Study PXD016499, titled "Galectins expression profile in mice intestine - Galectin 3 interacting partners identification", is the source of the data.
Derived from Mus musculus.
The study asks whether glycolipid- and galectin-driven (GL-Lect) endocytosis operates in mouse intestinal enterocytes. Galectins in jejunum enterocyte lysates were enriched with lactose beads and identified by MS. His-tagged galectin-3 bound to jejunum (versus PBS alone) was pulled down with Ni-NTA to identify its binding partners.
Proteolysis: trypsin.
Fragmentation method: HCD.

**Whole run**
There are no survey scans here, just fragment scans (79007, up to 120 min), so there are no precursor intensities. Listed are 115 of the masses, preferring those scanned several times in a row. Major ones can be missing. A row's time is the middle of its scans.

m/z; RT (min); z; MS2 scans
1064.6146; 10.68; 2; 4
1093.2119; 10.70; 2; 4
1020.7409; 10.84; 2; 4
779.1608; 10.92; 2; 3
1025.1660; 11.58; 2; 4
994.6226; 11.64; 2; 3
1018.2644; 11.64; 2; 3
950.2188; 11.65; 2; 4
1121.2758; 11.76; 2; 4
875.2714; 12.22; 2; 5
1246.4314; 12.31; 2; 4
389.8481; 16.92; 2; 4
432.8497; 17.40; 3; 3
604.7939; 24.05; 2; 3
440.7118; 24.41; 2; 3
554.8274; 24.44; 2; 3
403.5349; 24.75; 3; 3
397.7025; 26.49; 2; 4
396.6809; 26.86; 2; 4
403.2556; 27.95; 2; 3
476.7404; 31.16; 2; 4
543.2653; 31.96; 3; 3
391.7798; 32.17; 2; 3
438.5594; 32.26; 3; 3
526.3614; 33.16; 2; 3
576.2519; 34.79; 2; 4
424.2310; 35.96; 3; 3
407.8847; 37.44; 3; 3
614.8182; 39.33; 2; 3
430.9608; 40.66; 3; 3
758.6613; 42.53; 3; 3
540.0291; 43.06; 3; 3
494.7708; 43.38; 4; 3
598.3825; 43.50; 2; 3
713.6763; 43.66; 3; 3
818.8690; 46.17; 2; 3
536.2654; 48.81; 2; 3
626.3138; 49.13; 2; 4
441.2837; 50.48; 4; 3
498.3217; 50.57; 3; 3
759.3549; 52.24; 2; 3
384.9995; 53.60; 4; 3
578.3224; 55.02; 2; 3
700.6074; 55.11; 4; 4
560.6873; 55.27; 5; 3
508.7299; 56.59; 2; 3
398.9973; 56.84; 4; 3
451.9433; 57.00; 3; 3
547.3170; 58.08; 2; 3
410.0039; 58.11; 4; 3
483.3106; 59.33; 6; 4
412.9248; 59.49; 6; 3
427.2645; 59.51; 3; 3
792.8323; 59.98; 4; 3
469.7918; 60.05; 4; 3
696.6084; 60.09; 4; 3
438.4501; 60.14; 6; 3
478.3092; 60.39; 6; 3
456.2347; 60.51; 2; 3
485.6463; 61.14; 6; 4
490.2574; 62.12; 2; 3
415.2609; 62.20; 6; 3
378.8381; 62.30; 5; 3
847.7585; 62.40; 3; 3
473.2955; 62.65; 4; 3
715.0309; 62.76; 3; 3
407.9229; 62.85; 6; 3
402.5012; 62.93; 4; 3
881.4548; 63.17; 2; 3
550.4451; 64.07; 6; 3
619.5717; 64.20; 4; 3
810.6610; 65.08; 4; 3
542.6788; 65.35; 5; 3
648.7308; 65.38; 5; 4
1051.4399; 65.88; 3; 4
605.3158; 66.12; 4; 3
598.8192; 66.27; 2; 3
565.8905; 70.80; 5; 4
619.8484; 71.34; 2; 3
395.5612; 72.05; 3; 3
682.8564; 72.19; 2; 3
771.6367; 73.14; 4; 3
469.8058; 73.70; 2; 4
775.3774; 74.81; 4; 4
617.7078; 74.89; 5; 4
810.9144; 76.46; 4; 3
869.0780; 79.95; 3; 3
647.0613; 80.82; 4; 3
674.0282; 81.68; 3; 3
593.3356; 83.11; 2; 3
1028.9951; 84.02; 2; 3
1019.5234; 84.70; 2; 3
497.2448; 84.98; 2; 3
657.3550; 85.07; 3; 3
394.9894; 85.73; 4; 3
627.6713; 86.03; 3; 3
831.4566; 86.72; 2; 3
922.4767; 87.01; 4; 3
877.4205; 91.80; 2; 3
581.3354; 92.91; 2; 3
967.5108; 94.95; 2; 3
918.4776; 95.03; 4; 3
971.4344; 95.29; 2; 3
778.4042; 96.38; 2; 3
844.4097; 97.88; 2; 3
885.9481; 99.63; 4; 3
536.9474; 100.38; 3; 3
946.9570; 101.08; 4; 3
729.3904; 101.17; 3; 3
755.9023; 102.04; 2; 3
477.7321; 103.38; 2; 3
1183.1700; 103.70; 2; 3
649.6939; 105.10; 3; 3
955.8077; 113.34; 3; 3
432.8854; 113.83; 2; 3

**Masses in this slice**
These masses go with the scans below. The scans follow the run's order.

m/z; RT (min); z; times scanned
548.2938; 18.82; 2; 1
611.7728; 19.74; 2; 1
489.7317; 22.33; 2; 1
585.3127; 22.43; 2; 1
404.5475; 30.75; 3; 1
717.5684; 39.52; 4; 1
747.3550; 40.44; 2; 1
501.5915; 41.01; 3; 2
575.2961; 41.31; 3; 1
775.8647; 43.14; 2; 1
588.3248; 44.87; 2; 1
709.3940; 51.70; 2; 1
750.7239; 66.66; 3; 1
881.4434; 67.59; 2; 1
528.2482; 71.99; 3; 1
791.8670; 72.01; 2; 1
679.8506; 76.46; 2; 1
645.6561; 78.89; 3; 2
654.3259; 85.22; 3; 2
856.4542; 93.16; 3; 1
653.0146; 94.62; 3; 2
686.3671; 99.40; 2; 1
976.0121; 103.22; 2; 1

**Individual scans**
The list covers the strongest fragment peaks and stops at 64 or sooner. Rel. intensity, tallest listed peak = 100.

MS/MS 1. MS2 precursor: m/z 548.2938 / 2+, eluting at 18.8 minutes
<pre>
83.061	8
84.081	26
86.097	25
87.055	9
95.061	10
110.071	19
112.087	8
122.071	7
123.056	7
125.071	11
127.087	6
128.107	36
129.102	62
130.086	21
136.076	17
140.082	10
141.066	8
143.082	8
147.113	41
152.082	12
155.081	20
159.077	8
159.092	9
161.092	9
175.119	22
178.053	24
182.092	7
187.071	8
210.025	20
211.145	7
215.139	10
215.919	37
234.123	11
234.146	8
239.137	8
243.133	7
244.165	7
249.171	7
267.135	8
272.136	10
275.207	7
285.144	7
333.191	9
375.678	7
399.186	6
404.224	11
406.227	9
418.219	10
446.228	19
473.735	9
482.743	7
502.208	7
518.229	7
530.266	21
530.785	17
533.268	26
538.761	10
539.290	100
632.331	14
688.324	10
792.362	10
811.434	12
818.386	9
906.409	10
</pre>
Top candidate: (ac)-IENHEGVKK (85%)
Peak annotations:
147.113  y1
275.207  y2
811.434  y7
406.227  y7++
285.144  b2
399.186  b3
129.102  y1-H2O
130.086  y1-NH3
267.135  b2-H2O
518.229  b4-H2O
128.107  a1
539.290  prec-H2O++
84.081  imm(K-NH3)
86.097  imm(L/I)
87.055  imm(N)
110.071  imm(H)

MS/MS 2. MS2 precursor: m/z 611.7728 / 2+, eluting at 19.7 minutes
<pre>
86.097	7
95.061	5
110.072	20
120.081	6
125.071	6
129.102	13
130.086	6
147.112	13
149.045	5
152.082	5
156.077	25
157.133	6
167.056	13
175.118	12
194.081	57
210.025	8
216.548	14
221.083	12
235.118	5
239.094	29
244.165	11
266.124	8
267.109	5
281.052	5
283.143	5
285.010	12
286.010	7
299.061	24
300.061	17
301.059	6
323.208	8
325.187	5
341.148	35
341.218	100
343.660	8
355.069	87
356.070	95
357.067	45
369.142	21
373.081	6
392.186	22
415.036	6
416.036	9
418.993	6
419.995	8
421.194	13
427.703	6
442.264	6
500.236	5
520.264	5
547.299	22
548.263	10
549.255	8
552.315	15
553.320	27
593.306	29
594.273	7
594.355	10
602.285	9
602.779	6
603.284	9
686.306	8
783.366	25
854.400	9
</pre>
Top candidate: no peptide assigned

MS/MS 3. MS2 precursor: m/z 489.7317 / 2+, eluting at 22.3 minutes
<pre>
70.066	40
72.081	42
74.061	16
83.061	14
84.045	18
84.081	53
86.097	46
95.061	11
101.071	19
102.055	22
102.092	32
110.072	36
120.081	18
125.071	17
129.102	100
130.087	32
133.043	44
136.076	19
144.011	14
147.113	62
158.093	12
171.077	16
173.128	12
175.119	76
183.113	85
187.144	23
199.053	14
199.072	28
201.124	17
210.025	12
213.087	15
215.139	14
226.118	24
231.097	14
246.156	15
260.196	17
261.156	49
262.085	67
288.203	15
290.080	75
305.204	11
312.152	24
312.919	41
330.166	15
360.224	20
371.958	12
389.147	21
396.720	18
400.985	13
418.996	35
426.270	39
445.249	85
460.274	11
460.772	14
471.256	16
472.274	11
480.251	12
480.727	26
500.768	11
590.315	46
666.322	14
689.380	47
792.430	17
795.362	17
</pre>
Top candidate: C(cam)EVTEVNK (99%)
Peak annotations:
147.113  y1
261.156  y2
360.224  y3
590.315  y5
689.380  y6
290.080  b2
389.147  b3
129.102  y1-H2O
130.087  y1-NH3
471.256  y4-H2O
133.043  a1
262.085  a2
480.727  prec-H2O++
330.166  internal EVT
72.081  imm(V)
74.061  imm(T)
84.045  imm(E-H2O)
84.081  imm(K-NH3)
102.055  imm(E)

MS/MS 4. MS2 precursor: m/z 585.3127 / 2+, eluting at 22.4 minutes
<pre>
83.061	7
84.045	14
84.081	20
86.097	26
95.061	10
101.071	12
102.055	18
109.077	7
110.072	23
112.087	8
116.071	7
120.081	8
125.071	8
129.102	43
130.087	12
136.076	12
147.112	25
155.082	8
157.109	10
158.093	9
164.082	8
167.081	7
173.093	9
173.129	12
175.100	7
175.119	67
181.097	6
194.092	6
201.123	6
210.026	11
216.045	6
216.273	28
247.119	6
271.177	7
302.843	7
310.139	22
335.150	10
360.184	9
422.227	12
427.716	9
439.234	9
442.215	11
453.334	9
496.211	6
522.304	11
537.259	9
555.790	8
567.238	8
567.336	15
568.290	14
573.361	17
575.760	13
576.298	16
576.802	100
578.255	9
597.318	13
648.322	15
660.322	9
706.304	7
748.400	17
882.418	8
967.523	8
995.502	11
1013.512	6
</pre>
Top candidate: RGAHPEAYLR (99%)
Peak annotations:
175.119  y1
522.304  y4
748.400  y6
1013.512  y9
422.227  b4
648.322  b6
360.184  b7++
882.418  b8
995.502  b9
157.109  y1-H2O
158.093  y1-NH3
271.177  y2-NH3
576.802  prec-NH3++
84.045  imm(E-H2O)
86.097  imm(L/I)
102.055  imm(E)
110.072  imm(H)
112.087  imm(R-NH3)
136.076  imm(Y)

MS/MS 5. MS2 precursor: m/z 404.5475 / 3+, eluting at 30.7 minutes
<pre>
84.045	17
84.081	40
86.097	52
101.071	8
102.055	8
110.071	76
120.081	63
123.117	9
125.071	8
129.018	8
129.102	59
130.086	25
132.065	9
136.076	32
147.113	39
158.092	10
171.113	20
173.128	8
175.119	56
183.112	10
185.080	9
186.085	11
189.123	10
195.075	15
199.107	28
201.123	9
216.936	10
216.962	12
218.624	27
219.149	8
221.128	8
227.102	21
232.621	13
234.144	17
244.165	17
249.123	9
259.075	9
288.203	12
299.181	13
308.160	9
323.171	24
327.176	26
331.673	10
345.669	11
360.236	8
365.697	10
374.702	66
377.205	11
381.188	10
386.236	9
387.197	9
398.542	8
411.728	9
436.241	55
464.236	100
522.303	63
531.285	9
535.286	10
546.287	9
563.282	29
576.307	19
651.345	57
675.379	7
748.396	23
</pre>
Against scan 4, the neutral mass is about 42.01 Da heavier. Recurring here: that scan's y1, y4 and y6. Shifted by that mass, divided by the ion's charge: scan 4's b4 to 464.236, b7++ to 381.188.
Top candidate: (ac)-RGAHPEAYLR (80%)
Peak annotations:
175.119  y1
288.203  y2
522.303  y4
651.345  y5
748.396  y6
374.702  y6++
327.176  b3
464.236  b4
232.621  b4++
345.669  b6++
381.188  b7++
158.092  y1-NH3
365.697  y6-H2O++
299.181  a3
436.241  a4
398.542  prec-H2O+++
199.107  internal PE-CO
227.102  internal PE
84.045  imm(E-H2O)
86.097  imm(L/I)
102.055  imm(E)
110.071  imm(H)
136.076  imm(Y)

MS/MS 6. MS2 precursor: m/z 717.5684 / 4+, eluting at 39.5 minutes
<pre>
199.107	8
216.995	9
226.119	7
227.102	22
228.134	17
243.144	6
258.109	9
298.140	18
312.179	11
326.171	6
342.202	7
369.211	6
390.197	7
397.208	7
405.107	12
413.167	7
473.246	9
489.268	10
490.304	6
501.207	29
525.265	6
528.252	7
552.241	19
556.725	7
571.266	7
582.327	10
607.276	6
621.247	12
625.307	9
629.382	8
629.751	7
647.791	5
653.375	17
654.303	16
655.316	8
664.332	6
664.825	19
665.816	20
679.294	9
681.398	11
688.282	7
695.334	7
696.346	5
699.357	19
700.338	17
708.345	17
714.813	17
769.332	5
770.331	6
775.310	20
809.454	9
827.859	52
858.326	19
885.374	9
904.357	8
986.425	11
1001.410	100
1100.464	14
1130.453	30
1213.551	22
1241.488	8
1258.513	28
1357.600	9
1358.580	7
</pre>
Top candidate: INKPEVQC(cam)EDPEAVQEPESC(cam)SEHR (99%)
Peak annotations:
312.179  y2
528.252  y4
688.282  y5
775.310  y6
904.357  y7
1001.410  y8
501.207  y8++
1130.453  y9
1258.513  y10
679.294  y11++
714.813  y12++
827.859  y14++
552.241  y14+++
885.374  y15++
228.134  b2
582.327  b5
681.398  b6
809.454  b7
1213.551  b10
607.276  b10++
556.725  y9-H2O++
1241.488  y10-NH3
621.247  y10-NH3++
770.331  y13-H2O++
199.107  internal PE-CO
227.102  internal PE
243.144  internal NK
258.109  internal QE
298.140  internal PEA
326.171  internal PEV
397.208  internal PEAV
405.107  internal C(cam)ED
413.167  internal DPEA
525.265  internal PEAVQ

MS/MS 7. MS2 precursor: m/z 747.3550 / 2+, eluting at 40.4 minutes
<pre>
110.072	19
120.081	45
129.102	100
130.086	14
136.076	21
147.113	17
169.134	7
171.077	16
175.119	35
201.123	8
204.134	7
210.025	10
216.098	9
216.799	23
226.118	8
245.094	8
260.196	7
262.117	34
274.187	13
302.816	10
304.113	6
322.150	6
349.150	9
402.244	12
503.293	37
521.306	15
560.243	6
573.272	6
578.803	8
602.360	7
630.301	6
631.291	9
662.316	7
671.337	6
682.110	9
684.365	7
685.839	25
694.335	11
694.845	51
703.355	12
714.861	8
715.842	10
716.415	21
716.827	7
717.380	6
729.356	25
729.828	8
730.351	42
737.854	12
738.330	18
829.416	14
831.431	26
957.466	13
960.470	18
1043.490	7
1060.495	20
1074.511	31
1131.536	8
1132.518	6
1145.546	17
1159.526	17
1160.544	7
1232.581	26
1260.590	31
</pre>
Top candidate: FNSANEDNVTQVR (99%)
Peak annotations:
175.119  y1
274.187  y2
402.244  y3
503.293  y4
602.360  y5
831.431  y7
960.470  y8
1074.511  y9
1145.546  y10
573.272  y10++
1232.581  y11
262.117  b2
349.150  b3
245.094  b2-NH3
120.081  imm(F)

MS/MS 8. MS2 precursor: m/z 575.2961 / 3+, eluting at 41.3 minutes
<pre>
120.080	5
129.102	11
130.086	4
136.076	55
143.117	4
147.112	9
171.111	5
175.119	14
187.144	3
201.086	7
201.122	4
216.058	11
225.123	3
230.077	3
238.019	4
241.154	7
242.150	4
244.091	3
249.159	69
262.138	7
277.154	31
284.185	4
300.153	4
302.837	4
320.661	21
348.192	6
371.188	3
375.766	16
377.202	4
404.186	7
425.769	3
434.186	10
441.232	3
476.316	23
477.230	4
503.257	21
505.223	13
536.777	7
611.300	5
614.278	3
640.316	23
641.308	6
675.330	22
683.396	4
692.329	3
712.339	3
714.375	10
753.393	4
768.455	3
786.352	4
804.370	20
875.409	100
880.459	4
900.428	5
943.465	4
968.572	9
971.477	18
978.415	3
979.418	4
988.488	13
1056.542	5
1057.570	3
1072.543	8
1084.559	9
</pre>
Top candidate: IDRLTDEGAIHVNDR (99%)
Peak annotations:
175.119  y1
404.186  y3
503.257  y4
640.316  y5
320.661  y5++
753.393  y6
377.202  y6++
441.232  y8++
714.375  b6
900.428  b8
971.477  b9
1084.559  b10
477.230  b9-H2O++
201.122  a2
242.150  internal GAI
371.188  internal EGAI
Likely also present: YLAEVAAGDDK/2 at m/z 576.28, with y1 147.112, y2 262.138, b2 277.154, b3 348.192, y4 434.186, y5 505.223, y7 675.330, y8 804.370, y9 875.409, y10 988.488

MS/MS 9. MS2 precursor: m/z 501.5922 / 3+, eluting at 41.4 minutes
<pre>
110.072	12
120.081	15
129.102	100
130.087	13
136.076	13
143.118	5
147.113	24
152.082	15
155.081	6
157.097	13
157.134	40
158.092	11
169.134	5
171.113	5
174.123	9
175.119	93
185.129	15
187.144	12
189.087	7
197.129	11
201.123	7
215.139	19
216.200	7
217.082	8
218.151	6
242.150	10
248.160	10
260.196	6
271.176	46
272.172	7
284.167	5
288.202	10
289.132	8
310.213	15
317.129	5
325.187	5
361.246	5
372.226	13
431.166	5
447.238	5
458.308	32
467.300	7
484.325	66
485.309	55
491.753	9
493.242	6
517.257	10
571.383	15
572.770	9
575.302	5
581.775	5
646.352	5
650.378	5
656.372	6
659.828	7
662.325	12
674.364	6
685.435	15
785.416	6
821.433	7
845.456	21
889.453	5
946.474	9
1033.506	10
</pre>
Top candidate: ALGVESGGGLSQYHK (99%)
Peak annotations:
147.113  y1
447.238  y3
662.325  y5
889.453  y8
946.474  y9
1033.506  y10
517.257  y10++
581.775  y11++
659.828  y13++
185.129  b2
242.150  b3
129.102  y1-H2O
130.087  y1-NH3
572.770  y11-H2O++
157.134  a2
110.072  imm(H)
136.076  imm(Y)

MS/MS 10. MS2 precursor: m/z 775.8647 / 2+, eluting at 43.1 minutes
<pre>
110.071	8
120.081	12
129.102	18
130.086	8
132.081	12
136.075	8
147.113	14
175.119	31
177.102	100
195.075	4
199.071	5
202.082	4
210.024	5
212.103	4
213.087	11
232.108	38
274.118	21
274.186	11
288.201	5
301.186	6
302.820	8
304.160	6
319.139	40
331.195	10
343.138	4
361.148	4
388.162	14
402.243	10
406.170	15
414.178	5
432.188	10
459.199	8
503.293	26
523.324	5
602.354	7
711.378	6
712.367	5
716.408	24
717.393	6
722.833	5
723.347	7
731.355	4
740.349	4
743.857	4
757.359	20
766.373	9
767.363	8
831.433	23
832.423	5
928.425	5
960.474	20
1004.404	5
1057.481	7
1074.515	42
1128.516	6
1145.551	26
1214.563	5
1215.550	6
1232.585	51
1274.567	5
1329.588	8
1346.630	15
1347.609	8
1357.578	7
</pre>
Against scan 7, this peptide measures about 57.02 Da heavier. Recurring here: scan 7's y2, y3, y4, y7, y8, y9, y10 and y11. Shifted by that mass: that scan's b2 to 319.139, b3 to 406.170.
Top candidate: (cam)-FNSANEDNVTQVR (85%)
Peak annotations:
175.119  y1
274.186  y2
402.243  y3
503.293  y4
716.408  y6
831.433  y7
960.474  y8
1074.515  y9
1145.551  y10
1232.585  y11
1346.630  y12
319.139  b2
406.170  b3
1057.481  y9-NH3
1128.516  y10-NH3
1214.563  y11-H2O
1215.550  y11-NH3
1329.588  y12-NH3
388.162  b3-H2O
459.199  b4-H2O
177.102  a1
202.082  internal NS
120.081  imm(F)

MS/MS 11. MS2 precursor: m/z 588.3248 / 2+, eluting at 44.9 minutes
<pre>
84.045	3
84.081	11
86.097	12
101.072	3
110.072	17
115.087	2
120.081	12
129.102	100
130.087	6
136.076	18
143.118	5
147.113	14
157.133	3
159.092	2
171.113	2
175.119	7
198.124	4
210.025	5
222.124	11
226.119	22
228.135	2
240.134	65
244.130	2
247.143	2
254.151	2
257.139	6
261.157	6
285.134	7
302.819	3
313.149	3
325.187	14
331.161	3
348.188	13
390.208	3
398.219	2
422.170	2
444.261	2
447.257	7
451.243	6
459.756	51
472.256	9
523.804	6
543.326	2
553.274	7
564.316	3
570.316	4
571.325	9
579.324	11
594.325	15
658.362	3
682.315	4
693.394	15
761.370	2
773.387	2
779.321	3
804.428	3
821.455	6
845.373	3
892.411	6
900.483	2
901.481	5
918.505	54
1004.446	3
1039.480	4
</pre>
Top candidate: EKPQVFVSNK (99%)
Peak annotations:
147.113  y1
261.157  y2
348.188  y3
447.257  y4
594.325  y5
693.394  y6
821.455  y7
918.505  y8
459.756  y8++
523.804  y9++
129.102  y1-H2O
130.087  y1-NH3
244.130  y2-NH3
331.161  y3-NH3
804.428  y7-NH3
901.481  y8-NH3
451.243  y8-NH3++
240.134  b2-H2O
564.316  b5-H2O
579.324  prec-H2O++
198.124  internal PQ-CO
226.119  internal PQ
228.135  internal QV
247.143  internal VF
325.187  internal PQV
472.256  internal PQVF
571.325  internal PQVFV
84.045  imm(E-H2O)
84.081  imm(K-NH3)
101.072  imm(Q)
120.081  imm(F)

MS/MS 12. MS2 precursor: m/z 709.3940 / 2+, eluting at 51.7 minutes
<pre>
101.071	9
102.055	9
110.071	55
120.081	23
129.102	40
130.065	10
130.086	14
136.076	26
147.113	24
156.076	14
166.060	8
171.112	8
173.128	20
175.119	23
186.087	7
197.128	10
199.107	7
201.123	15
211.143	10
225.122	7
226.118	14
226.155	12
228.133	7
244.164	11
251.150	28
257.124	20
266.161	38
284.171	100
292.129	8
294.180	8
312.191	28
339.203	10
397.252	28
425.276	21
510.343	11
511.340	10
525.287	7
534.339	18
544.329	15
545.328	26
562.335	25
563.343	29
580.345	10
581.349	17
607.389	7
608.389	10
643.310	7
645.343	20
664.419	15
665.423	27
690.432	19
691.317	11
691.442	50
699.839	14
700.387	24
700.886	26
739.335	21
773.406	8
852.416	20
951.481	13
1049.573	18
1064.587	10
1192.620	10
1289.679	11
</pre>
Top candidate: KPQLVIGGESFSR (99%)
Peak annotations:
175.119  y1
739.335  y7
852.416  y8
951.481  y9
1192.620  y11
1289.679  y12
645.343  y12++
226.155  b2
397.252  b8++
700.387  prec-H2O++
700.886  prec-NH3++
228.133  internal IGG
339.203  internal PQL
101.071  imm(Q)
102.055  imm(E)
120.081  imm(F)

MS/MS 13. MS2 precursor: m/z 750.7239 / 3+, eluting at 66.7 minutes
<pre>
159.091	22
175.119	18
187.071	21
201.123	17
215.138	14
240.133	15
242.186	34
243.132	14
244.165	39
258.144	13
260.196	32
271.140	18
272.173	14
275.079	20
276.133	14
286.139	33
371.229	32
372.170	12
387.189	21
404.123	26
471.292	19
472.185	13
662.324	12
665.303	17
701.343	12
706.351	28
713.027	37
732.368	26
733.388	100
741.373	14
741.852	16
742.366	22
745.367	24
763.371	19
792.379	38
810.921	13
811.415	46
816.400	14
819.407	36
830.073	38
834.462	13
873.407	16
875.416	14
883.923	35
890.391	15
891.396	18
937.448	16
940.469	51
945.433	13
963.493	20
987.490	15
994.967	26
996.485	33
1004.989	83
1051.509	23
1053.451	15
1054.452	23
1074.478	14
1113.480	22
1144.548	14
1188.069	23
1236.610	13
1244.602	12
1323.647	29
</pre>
Top candidate: LKELESQVSC(cam)LEKETSELK (99%)
Peak annotations:
260.196  y2
706.351  y6
834.462  y7
963.493  y8
1236.610  y10
1323.647  y11
662.324  y11++
819.407  y14++
883.923  y15++
940.469  y16++
1004.989  y17++
713.027  y18+++
242.186  b2
371.229  b3
875.416  y15-NH3++
996.485  y17-NH3++
811.415  b7-NH3
387.189  internal EKE

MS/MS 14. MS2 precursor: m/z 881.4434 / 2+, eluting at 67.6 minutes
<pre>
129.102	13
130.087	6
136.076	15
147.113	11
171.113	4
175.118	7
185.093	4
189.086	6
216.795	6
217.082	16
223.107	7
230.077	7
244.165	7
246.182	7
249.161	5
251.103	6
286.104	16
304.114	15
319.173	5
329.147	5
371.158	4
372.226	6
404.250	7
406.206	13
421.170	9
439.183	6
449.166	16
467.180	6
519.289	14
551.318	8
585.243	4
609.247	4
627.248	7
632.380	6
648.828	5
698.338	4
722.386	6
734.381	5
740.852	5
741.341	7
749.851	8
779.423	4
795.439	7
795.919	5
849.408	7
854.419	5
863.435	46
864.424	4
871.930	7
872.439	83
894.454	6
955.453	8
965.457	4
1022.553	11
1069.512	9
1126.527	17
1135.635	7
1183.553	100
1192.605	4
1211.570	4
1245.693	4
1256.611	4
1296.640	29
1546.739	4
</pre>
Top candidate: (ac)-EFGGGHIKDEVFGTVK (90%)
Peak annotations:
147.113  y1
246.182  y2
404.250  y4
551.318  y5
779.423  y7
894.454  y8
1022.553  y9
1135.635  y10
722.386  y14++
795.919  y15++
627.248  b6
1211.570  b11
129.102  y1-H2O
130.087  y1-NH3
632.380  y6-H2O
609.247  b6-H2O
965.457  b9-H2O
749.851  b14-H2O++
872.439  prec-H2O++

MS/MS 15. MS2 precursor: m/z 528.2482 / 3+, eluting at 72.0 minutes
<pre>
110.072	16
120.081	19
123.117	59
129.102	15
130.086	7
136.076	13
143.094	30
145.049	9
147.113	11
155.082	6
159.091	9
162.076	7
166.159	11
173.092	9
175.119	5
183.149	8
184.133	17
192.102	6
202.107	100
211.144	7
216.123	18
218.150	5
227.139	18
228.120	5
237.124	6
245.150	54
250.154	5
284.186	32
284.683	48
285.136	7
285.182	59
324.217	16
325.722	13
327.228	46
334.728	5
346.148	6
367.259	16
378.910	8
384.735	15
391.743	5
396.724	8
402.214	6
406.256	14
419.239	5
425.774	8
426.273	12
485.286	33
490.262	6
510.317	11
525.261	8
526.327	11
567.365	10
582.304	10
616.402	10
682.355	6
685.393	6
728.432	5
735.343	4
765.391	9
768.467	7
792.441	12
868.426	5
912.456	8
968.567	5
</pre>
Top candidate: (ac)-ASDAFHFFQSGQAK (40%)
Peak annotations:
147.113  y1
218.150  y2
490.262  y5
765.391  y7
912.456  y8
525.261  y9++
735.343  y13++
129.102  y1-H2O
130.086  y1-NH3
237.124  y5-NH3++
173.092  a2
110.072  imm(H)
120.081  imm(F)

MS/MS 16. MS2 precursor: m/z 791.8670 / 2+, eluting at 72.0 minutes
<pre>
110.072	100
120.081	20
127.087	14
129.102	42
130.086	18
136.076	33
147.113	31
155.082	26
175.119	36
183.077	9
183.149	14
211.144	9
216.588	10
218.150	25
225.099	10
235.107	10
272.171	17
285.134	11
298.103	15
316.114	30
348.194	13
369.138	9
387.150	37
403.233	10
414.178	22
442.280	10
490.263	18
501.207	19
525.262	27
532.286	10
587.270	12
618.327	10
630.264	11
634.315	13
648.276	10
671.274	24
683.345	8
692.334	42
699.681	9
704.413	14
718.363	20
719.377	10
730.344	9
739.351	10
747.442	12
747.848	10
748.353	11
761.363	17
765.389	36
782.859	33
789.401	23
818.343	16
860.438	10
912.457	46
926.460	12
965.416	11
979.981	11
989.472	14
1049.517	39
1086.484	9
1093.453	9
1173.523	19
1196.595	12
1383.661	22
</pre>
Top candidate: (ac)-ASDAFHFFQSGQAK (85%)
Peak annotations:
147.113  y1
218.150  y2
403.233  y4
490.263  y5
618.327  y6
765.389  y7
912.457  y8
1049.517  y9
525.262  y9++
1196.595  y10
634.315  y11++
316.114  b3
387.150  b4
671.274  b6
818.343  b7
965.416  b8
129.102  y1-H2O
130.086  y1-NH3
183.077  b2-H2O
298.103  b3-H2O
369.138  b4-H2O
782.859  prec-H2O++
285.134  internal FH
110.072  imm(H)
120.081  imm(F)

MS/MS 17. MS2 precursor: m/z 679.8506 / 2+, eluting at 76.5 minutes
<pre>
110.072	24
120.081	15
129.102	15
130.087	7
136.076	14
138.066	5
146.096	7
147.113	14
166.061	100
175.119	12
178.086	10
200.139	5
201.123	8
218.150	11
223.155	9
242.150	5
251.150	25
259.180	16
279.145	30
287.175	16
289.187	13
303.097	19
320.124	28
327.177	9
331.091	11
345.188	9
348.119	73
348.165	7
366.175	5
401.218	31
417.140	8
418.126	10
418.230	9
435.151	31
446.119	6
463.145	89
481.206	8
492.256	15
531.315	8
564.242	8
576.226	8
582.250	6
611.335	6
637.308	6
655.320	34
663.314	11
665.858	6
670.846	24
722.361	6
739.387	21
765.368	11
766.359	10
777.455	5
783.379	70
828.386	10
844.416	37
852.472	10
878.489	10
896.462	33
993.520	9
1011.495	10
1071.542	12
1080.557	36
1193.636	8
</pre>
Top candidate: (fo)-HISDTVFLEAAK (90%)
Peak annotations:
147.113  y1
218.150  y2
289.187  y3
418.230  y4
531.315  y5
777.455  y7
878.489  y8
993.520  y9
1080.557  y10
1193.636  y11
166.061  b1
279.145  b2
366.175  b3
481.206  b4
582.250  b5
828.386  b7
129.102  y1-H2O
130.087  y1-NH3
200.139  y2-H2O
201.123  y2-NH3
348.165  b3-H2O
564.242  b5-H2O
663.314  b6-H2O
138.066  a1
251.150  a2
670.846  prec-H2O++
110.072  imm(H)
120.081  imm(F)

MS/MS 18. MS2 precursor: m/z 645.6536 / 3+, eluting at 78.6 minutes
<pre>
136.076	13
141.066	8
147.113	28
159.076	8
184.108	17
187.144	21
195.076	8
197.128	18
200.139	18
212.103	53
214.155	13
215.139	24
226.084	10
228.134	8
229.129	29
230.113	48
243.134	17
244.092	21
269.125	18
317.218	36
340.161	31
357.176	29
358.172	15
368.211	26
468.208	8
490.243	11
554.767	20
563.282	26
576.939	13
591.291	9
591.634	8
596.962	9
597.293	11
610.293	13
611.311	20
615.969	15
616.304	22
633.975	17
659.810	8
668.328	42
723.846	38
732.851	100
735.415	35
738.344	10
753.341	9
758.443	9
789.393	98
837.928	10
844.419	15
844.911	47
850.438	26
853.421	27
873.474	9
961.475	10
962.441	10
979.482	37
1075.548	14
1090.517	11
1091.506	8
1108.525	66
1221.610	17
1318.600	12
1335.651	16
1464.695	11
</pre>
Top candidate: AGTQIENIEEDFRDGLK (99%)
Peak annotations:
147.113  y1
317.218  y3
735.415  y6
368.211  y6++
850.438  y7
979.482  y8
490.243  y8++
1108.525  y9
554.767  y9++
1221.610  y10
611.311  y10++
1335.651  y11
668.328  y11++
1464.695  y12
732.851  y12++
789.393  y13++
853.421  y14++
230.113  b3
358.172  b4
961.475  y8-H2O
1090.517  y9-H2O
1091.506  y9-NH3
659.810  y11-NH3++
723.846  y12-H2O++
844.419  y14-H2O++
844.911  y14-NH3++
212.103  b3-H2O
340.161  b4-H2O
141.066  internal GT-H2O
159.076  internal GT
200.139  internal NI-CO
215.139  internal IE-CO
226.084  internal EN-H2O
228.134  internal NI
243.134  internal IE
244.092  internal EN
357.176  internal IEN

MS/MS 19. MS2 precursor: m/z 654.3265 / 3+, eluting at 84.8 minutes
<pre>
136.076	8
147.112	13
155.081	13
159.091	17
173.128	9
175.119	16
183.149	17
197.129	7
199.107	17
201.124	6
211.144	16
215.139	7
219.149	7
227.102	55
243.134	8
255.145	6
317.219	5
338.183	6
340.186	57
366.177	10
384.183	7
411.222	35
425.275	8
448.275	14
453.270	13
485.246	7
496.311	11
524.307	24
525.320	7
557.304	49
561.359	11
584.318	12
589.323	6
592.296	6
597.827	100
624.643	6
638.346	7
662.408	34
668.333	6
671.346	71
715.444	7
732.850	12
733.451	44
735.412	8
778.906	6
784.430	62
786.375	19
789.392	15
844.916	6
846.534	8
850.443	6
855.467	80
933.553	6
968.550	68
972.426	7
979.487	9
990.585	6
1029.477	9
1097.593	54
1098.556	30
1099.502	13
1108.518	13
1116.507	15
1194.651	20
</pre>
Top candidate: (+26)-AGTQIENIEEDFRDGLK (35%)
Peak annotations:
147.112  y1
317.219  y3
735.412  y6
850.443  y7
979.487  y8
1108.518  y9
668.333  y11++
732.850  y12++
789.392  y13++
155.081  b2
384.183  b4
844.916  y14-NH3++
366.177  b4-H2O

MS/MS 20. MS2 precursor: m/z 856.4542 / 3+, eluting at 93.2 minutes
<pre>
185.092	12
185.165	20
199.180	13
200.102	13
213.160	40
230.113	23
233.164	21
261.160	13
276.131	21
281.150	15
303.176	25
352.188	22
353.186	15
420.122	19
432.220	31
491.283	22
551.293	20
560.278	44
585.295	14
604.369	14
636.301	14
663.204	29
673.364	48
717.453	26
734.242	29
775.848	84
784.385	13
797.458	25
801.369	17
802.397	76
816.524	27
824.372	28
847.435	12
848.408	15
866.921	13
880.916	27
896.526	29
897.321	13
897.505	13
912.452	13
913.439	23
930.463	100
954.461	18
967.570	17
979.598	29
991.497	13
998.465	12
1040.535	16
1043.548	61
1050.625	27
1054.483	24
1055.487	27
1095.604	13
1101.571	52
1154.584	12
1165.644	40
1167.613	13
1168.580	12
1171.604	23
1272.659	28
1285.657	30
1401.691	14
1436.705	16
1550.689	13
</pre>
Top candidate: VLVTQQQVAQAETQLQELQEQR (99%)
Peak annotations:
303.176  y2
432.220  y3
560.278  y4
673.364  y5
802.397  y6
930.463  y7
1043.548  y8
1171.604  y9
1272.659  y10
1401.691  y11
213.160  b2
797.458  b7
896.526  b8
967.570  b9
1095.604  b10
784.385  y6-H2O
912.452  y7-H2O
913.439  y7-NH3
1154.584  y9-NH3
185.165  a2
200.102  internal AQ
230.113  internal TQ

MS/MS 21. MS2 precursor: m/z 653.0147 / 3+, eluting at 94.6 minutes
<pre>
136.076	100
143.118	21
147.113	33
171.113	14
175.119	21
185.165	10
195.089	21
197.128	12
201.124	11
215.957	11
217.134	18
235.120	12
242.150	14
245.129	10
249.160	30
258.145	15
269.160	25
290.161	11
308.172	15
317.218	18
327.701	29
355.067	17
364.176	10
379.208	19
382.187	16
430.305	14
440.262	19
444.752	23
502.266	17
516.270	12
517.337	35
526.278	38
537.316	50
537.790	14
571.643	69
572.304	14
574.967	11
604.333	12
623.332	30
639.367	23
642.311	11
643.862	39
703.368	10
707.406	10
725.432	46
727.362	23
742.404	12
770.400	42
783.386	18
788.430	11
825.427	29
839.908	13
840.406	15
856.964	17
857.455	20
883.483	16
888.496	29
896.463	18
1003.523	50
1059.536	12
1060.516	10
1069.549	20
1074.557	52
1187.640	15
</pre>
Top candidate: FPHGIAFLADYAHSLGLK (99%)
Peak annotations:
147.113  y1
317.218  y3
430.305  y4
517.337  y5
327.701  y6++
725.432  y7
888.496  y8
444.752  y8++
1003.523  y9
502.266  y9++
1074.557  y10
537.790  y10++
1187.640  y11
788.430  y15++
856.964  y16++
571.643  y16+++
245.129  b2
382.187  b3
623.332  b6
770.400  b7
883.483  b8
1069.549  b10
364.176  b3-H2O
526.278  b10-H2O++
217.134  a2
742.404  a7
143.118  internal GI-CO
171.113  internal GI
195.089  internal HG
201.124  internal SL
235.120  internal PH
242.150  internal GIA
258.145  internal SLG
308.172  internal HGI
379.208  internal HGIA
136.076  imm(Y)

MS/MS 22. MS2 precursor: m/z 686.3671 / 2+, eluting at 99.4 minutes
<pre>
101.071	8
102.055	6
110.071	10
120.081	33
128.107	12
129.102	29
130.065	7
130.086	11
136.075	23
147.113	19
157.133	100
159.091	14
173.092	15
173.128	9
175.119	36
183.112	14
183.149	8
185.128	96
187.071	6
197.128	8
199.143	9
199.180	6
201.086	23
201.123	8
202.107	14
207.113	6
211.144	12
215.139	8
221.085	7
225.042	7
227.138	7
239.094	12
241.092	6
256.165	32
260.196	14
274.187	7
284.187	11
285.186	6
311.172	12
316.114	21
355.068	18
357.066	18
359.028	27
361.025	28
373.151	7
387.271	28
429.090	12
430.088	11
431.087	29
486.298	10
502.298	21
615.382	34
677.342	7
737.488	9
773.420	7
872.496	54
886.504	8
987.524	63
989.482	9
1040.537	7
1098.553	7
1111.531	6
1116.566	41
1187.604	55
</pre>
Top candidate: ALAEDWALDLVR (99%)
Peak annotations:
175.119  y1
274.187  y2
387.271  y3
502.298  y4
615.382  y5
872.496  y7
987.524  y8
1116.566  y9
1187.604  y10
185.128  b2
256.165  b3
1098.553  b10
157.133  a2
173.092  internal AE-CO
201.086  internal AE
316.114  internal AED
373.151  internal DWA
102.055  imm(E)
159.091  imm(W)

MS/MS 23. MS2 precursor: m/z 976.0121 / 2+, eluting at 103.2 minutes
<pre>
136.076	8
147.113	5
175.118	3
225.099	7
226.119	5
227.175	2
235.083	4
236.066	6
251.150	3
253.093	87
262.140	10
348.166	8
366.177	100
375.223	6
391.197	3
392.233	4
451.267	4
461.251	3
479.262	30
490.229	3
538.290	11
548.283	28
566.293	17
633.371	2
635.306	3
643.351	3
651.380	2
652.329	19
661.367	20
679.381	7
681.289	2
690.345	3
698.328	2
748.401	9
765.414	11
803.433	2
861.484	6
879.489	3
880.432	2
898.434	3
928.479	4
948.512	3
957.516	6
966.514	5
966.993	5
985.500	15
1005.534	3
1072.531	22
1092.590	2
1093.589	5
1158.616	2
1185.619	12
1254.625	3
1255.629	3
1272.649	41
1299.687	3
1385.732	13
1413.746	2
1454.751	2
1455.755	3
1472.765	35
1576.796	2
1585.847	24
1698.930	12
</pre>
Top candidate: DHLLSISLSGYINYLDK (99%)
Peak annotations:
147.113  y1
262.140  y2
375.223  y3
538.290  y4
652.329  y5
765.414  y6
928.479  y7
985.500  y8
1072.531  y9
1185.619  y10
1272.649  y11
1385.732  y12
1472.765  y13
1585.847  y14
1698.930  y15
253.093  b2
366.177  b3
479.262  b4
566.293  b5
679.381  b6
879.489  b8
1299.687  b12
1413.746  b13
1576.796  b14
635.306  y5-NH3
1255.629  y11-NH3
1454.751  y13-H2O
235.083  b2-H2O
348.166  b3-H2O
461.251  b4-H2O
548.283  b5-H2O
661.367  b6-H2O
748.401  b7-H2O
861.484  b8-H2O
948.512  b9-H2O
1005.534  b10-H2O
225.099  a2
451.267  a4
651.380  a6
227.175  internal LL
251.150  internal HL
391.197  internal YIN
136.076  imm(Y)
1455.755  y13-H2O 13C

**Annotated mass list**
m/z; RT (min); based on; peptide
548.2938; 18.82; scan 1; (ac)-IENHEGVKK
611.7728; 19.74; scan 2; no label
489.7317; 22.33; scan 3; C(cam)EVTEVNK
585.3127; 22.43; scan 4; RGAHPEAYLR
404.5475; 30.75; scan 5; (ac)-RGAHPEAYLR (uncertain)
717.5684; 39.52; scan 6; INKPEVQC(cam)EDPEAVQEPESC(cam)SEHR
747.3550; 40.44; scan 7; FNSANEDNVTQVR
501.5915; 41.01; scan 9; ALGVESGGGLSQYHK
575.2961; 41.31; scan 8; IDRLTDEGAIHVNDR
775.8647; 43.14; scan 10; (cam)-FNSANEDNVTQVR
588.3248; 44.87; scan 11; EKPQVFVSNK
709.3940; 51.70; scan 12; KPQLVIGGESFSR
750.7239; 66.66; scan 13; LKELESQVSC(cam)LEKETSELK
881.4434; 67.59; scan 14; (ac)-EFGGGHIKDEVFGTVK
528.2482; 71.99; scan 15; (ac)-ASDAFHFFQSGQAK (only a guess)
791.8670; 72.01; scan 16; (ac)-ASDAFHFFQSGQAK
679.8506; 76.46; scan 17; (fo)-HISDTVFLEAAK
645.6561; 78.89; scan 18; AGTQIENIEEDFRDGLK
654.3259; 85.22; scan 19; (+26)-AGTQIENIEEDFRDGLK (only a guess)
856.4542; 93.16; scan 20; VLVTQQQVAQAETQLQELQEQR
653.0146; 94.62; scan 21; FPHGIAFLADYAHSLGLK
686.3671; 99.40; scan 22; ALAEDWALDLVR
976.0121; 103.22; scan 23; DHLLSISLSGYINYLDK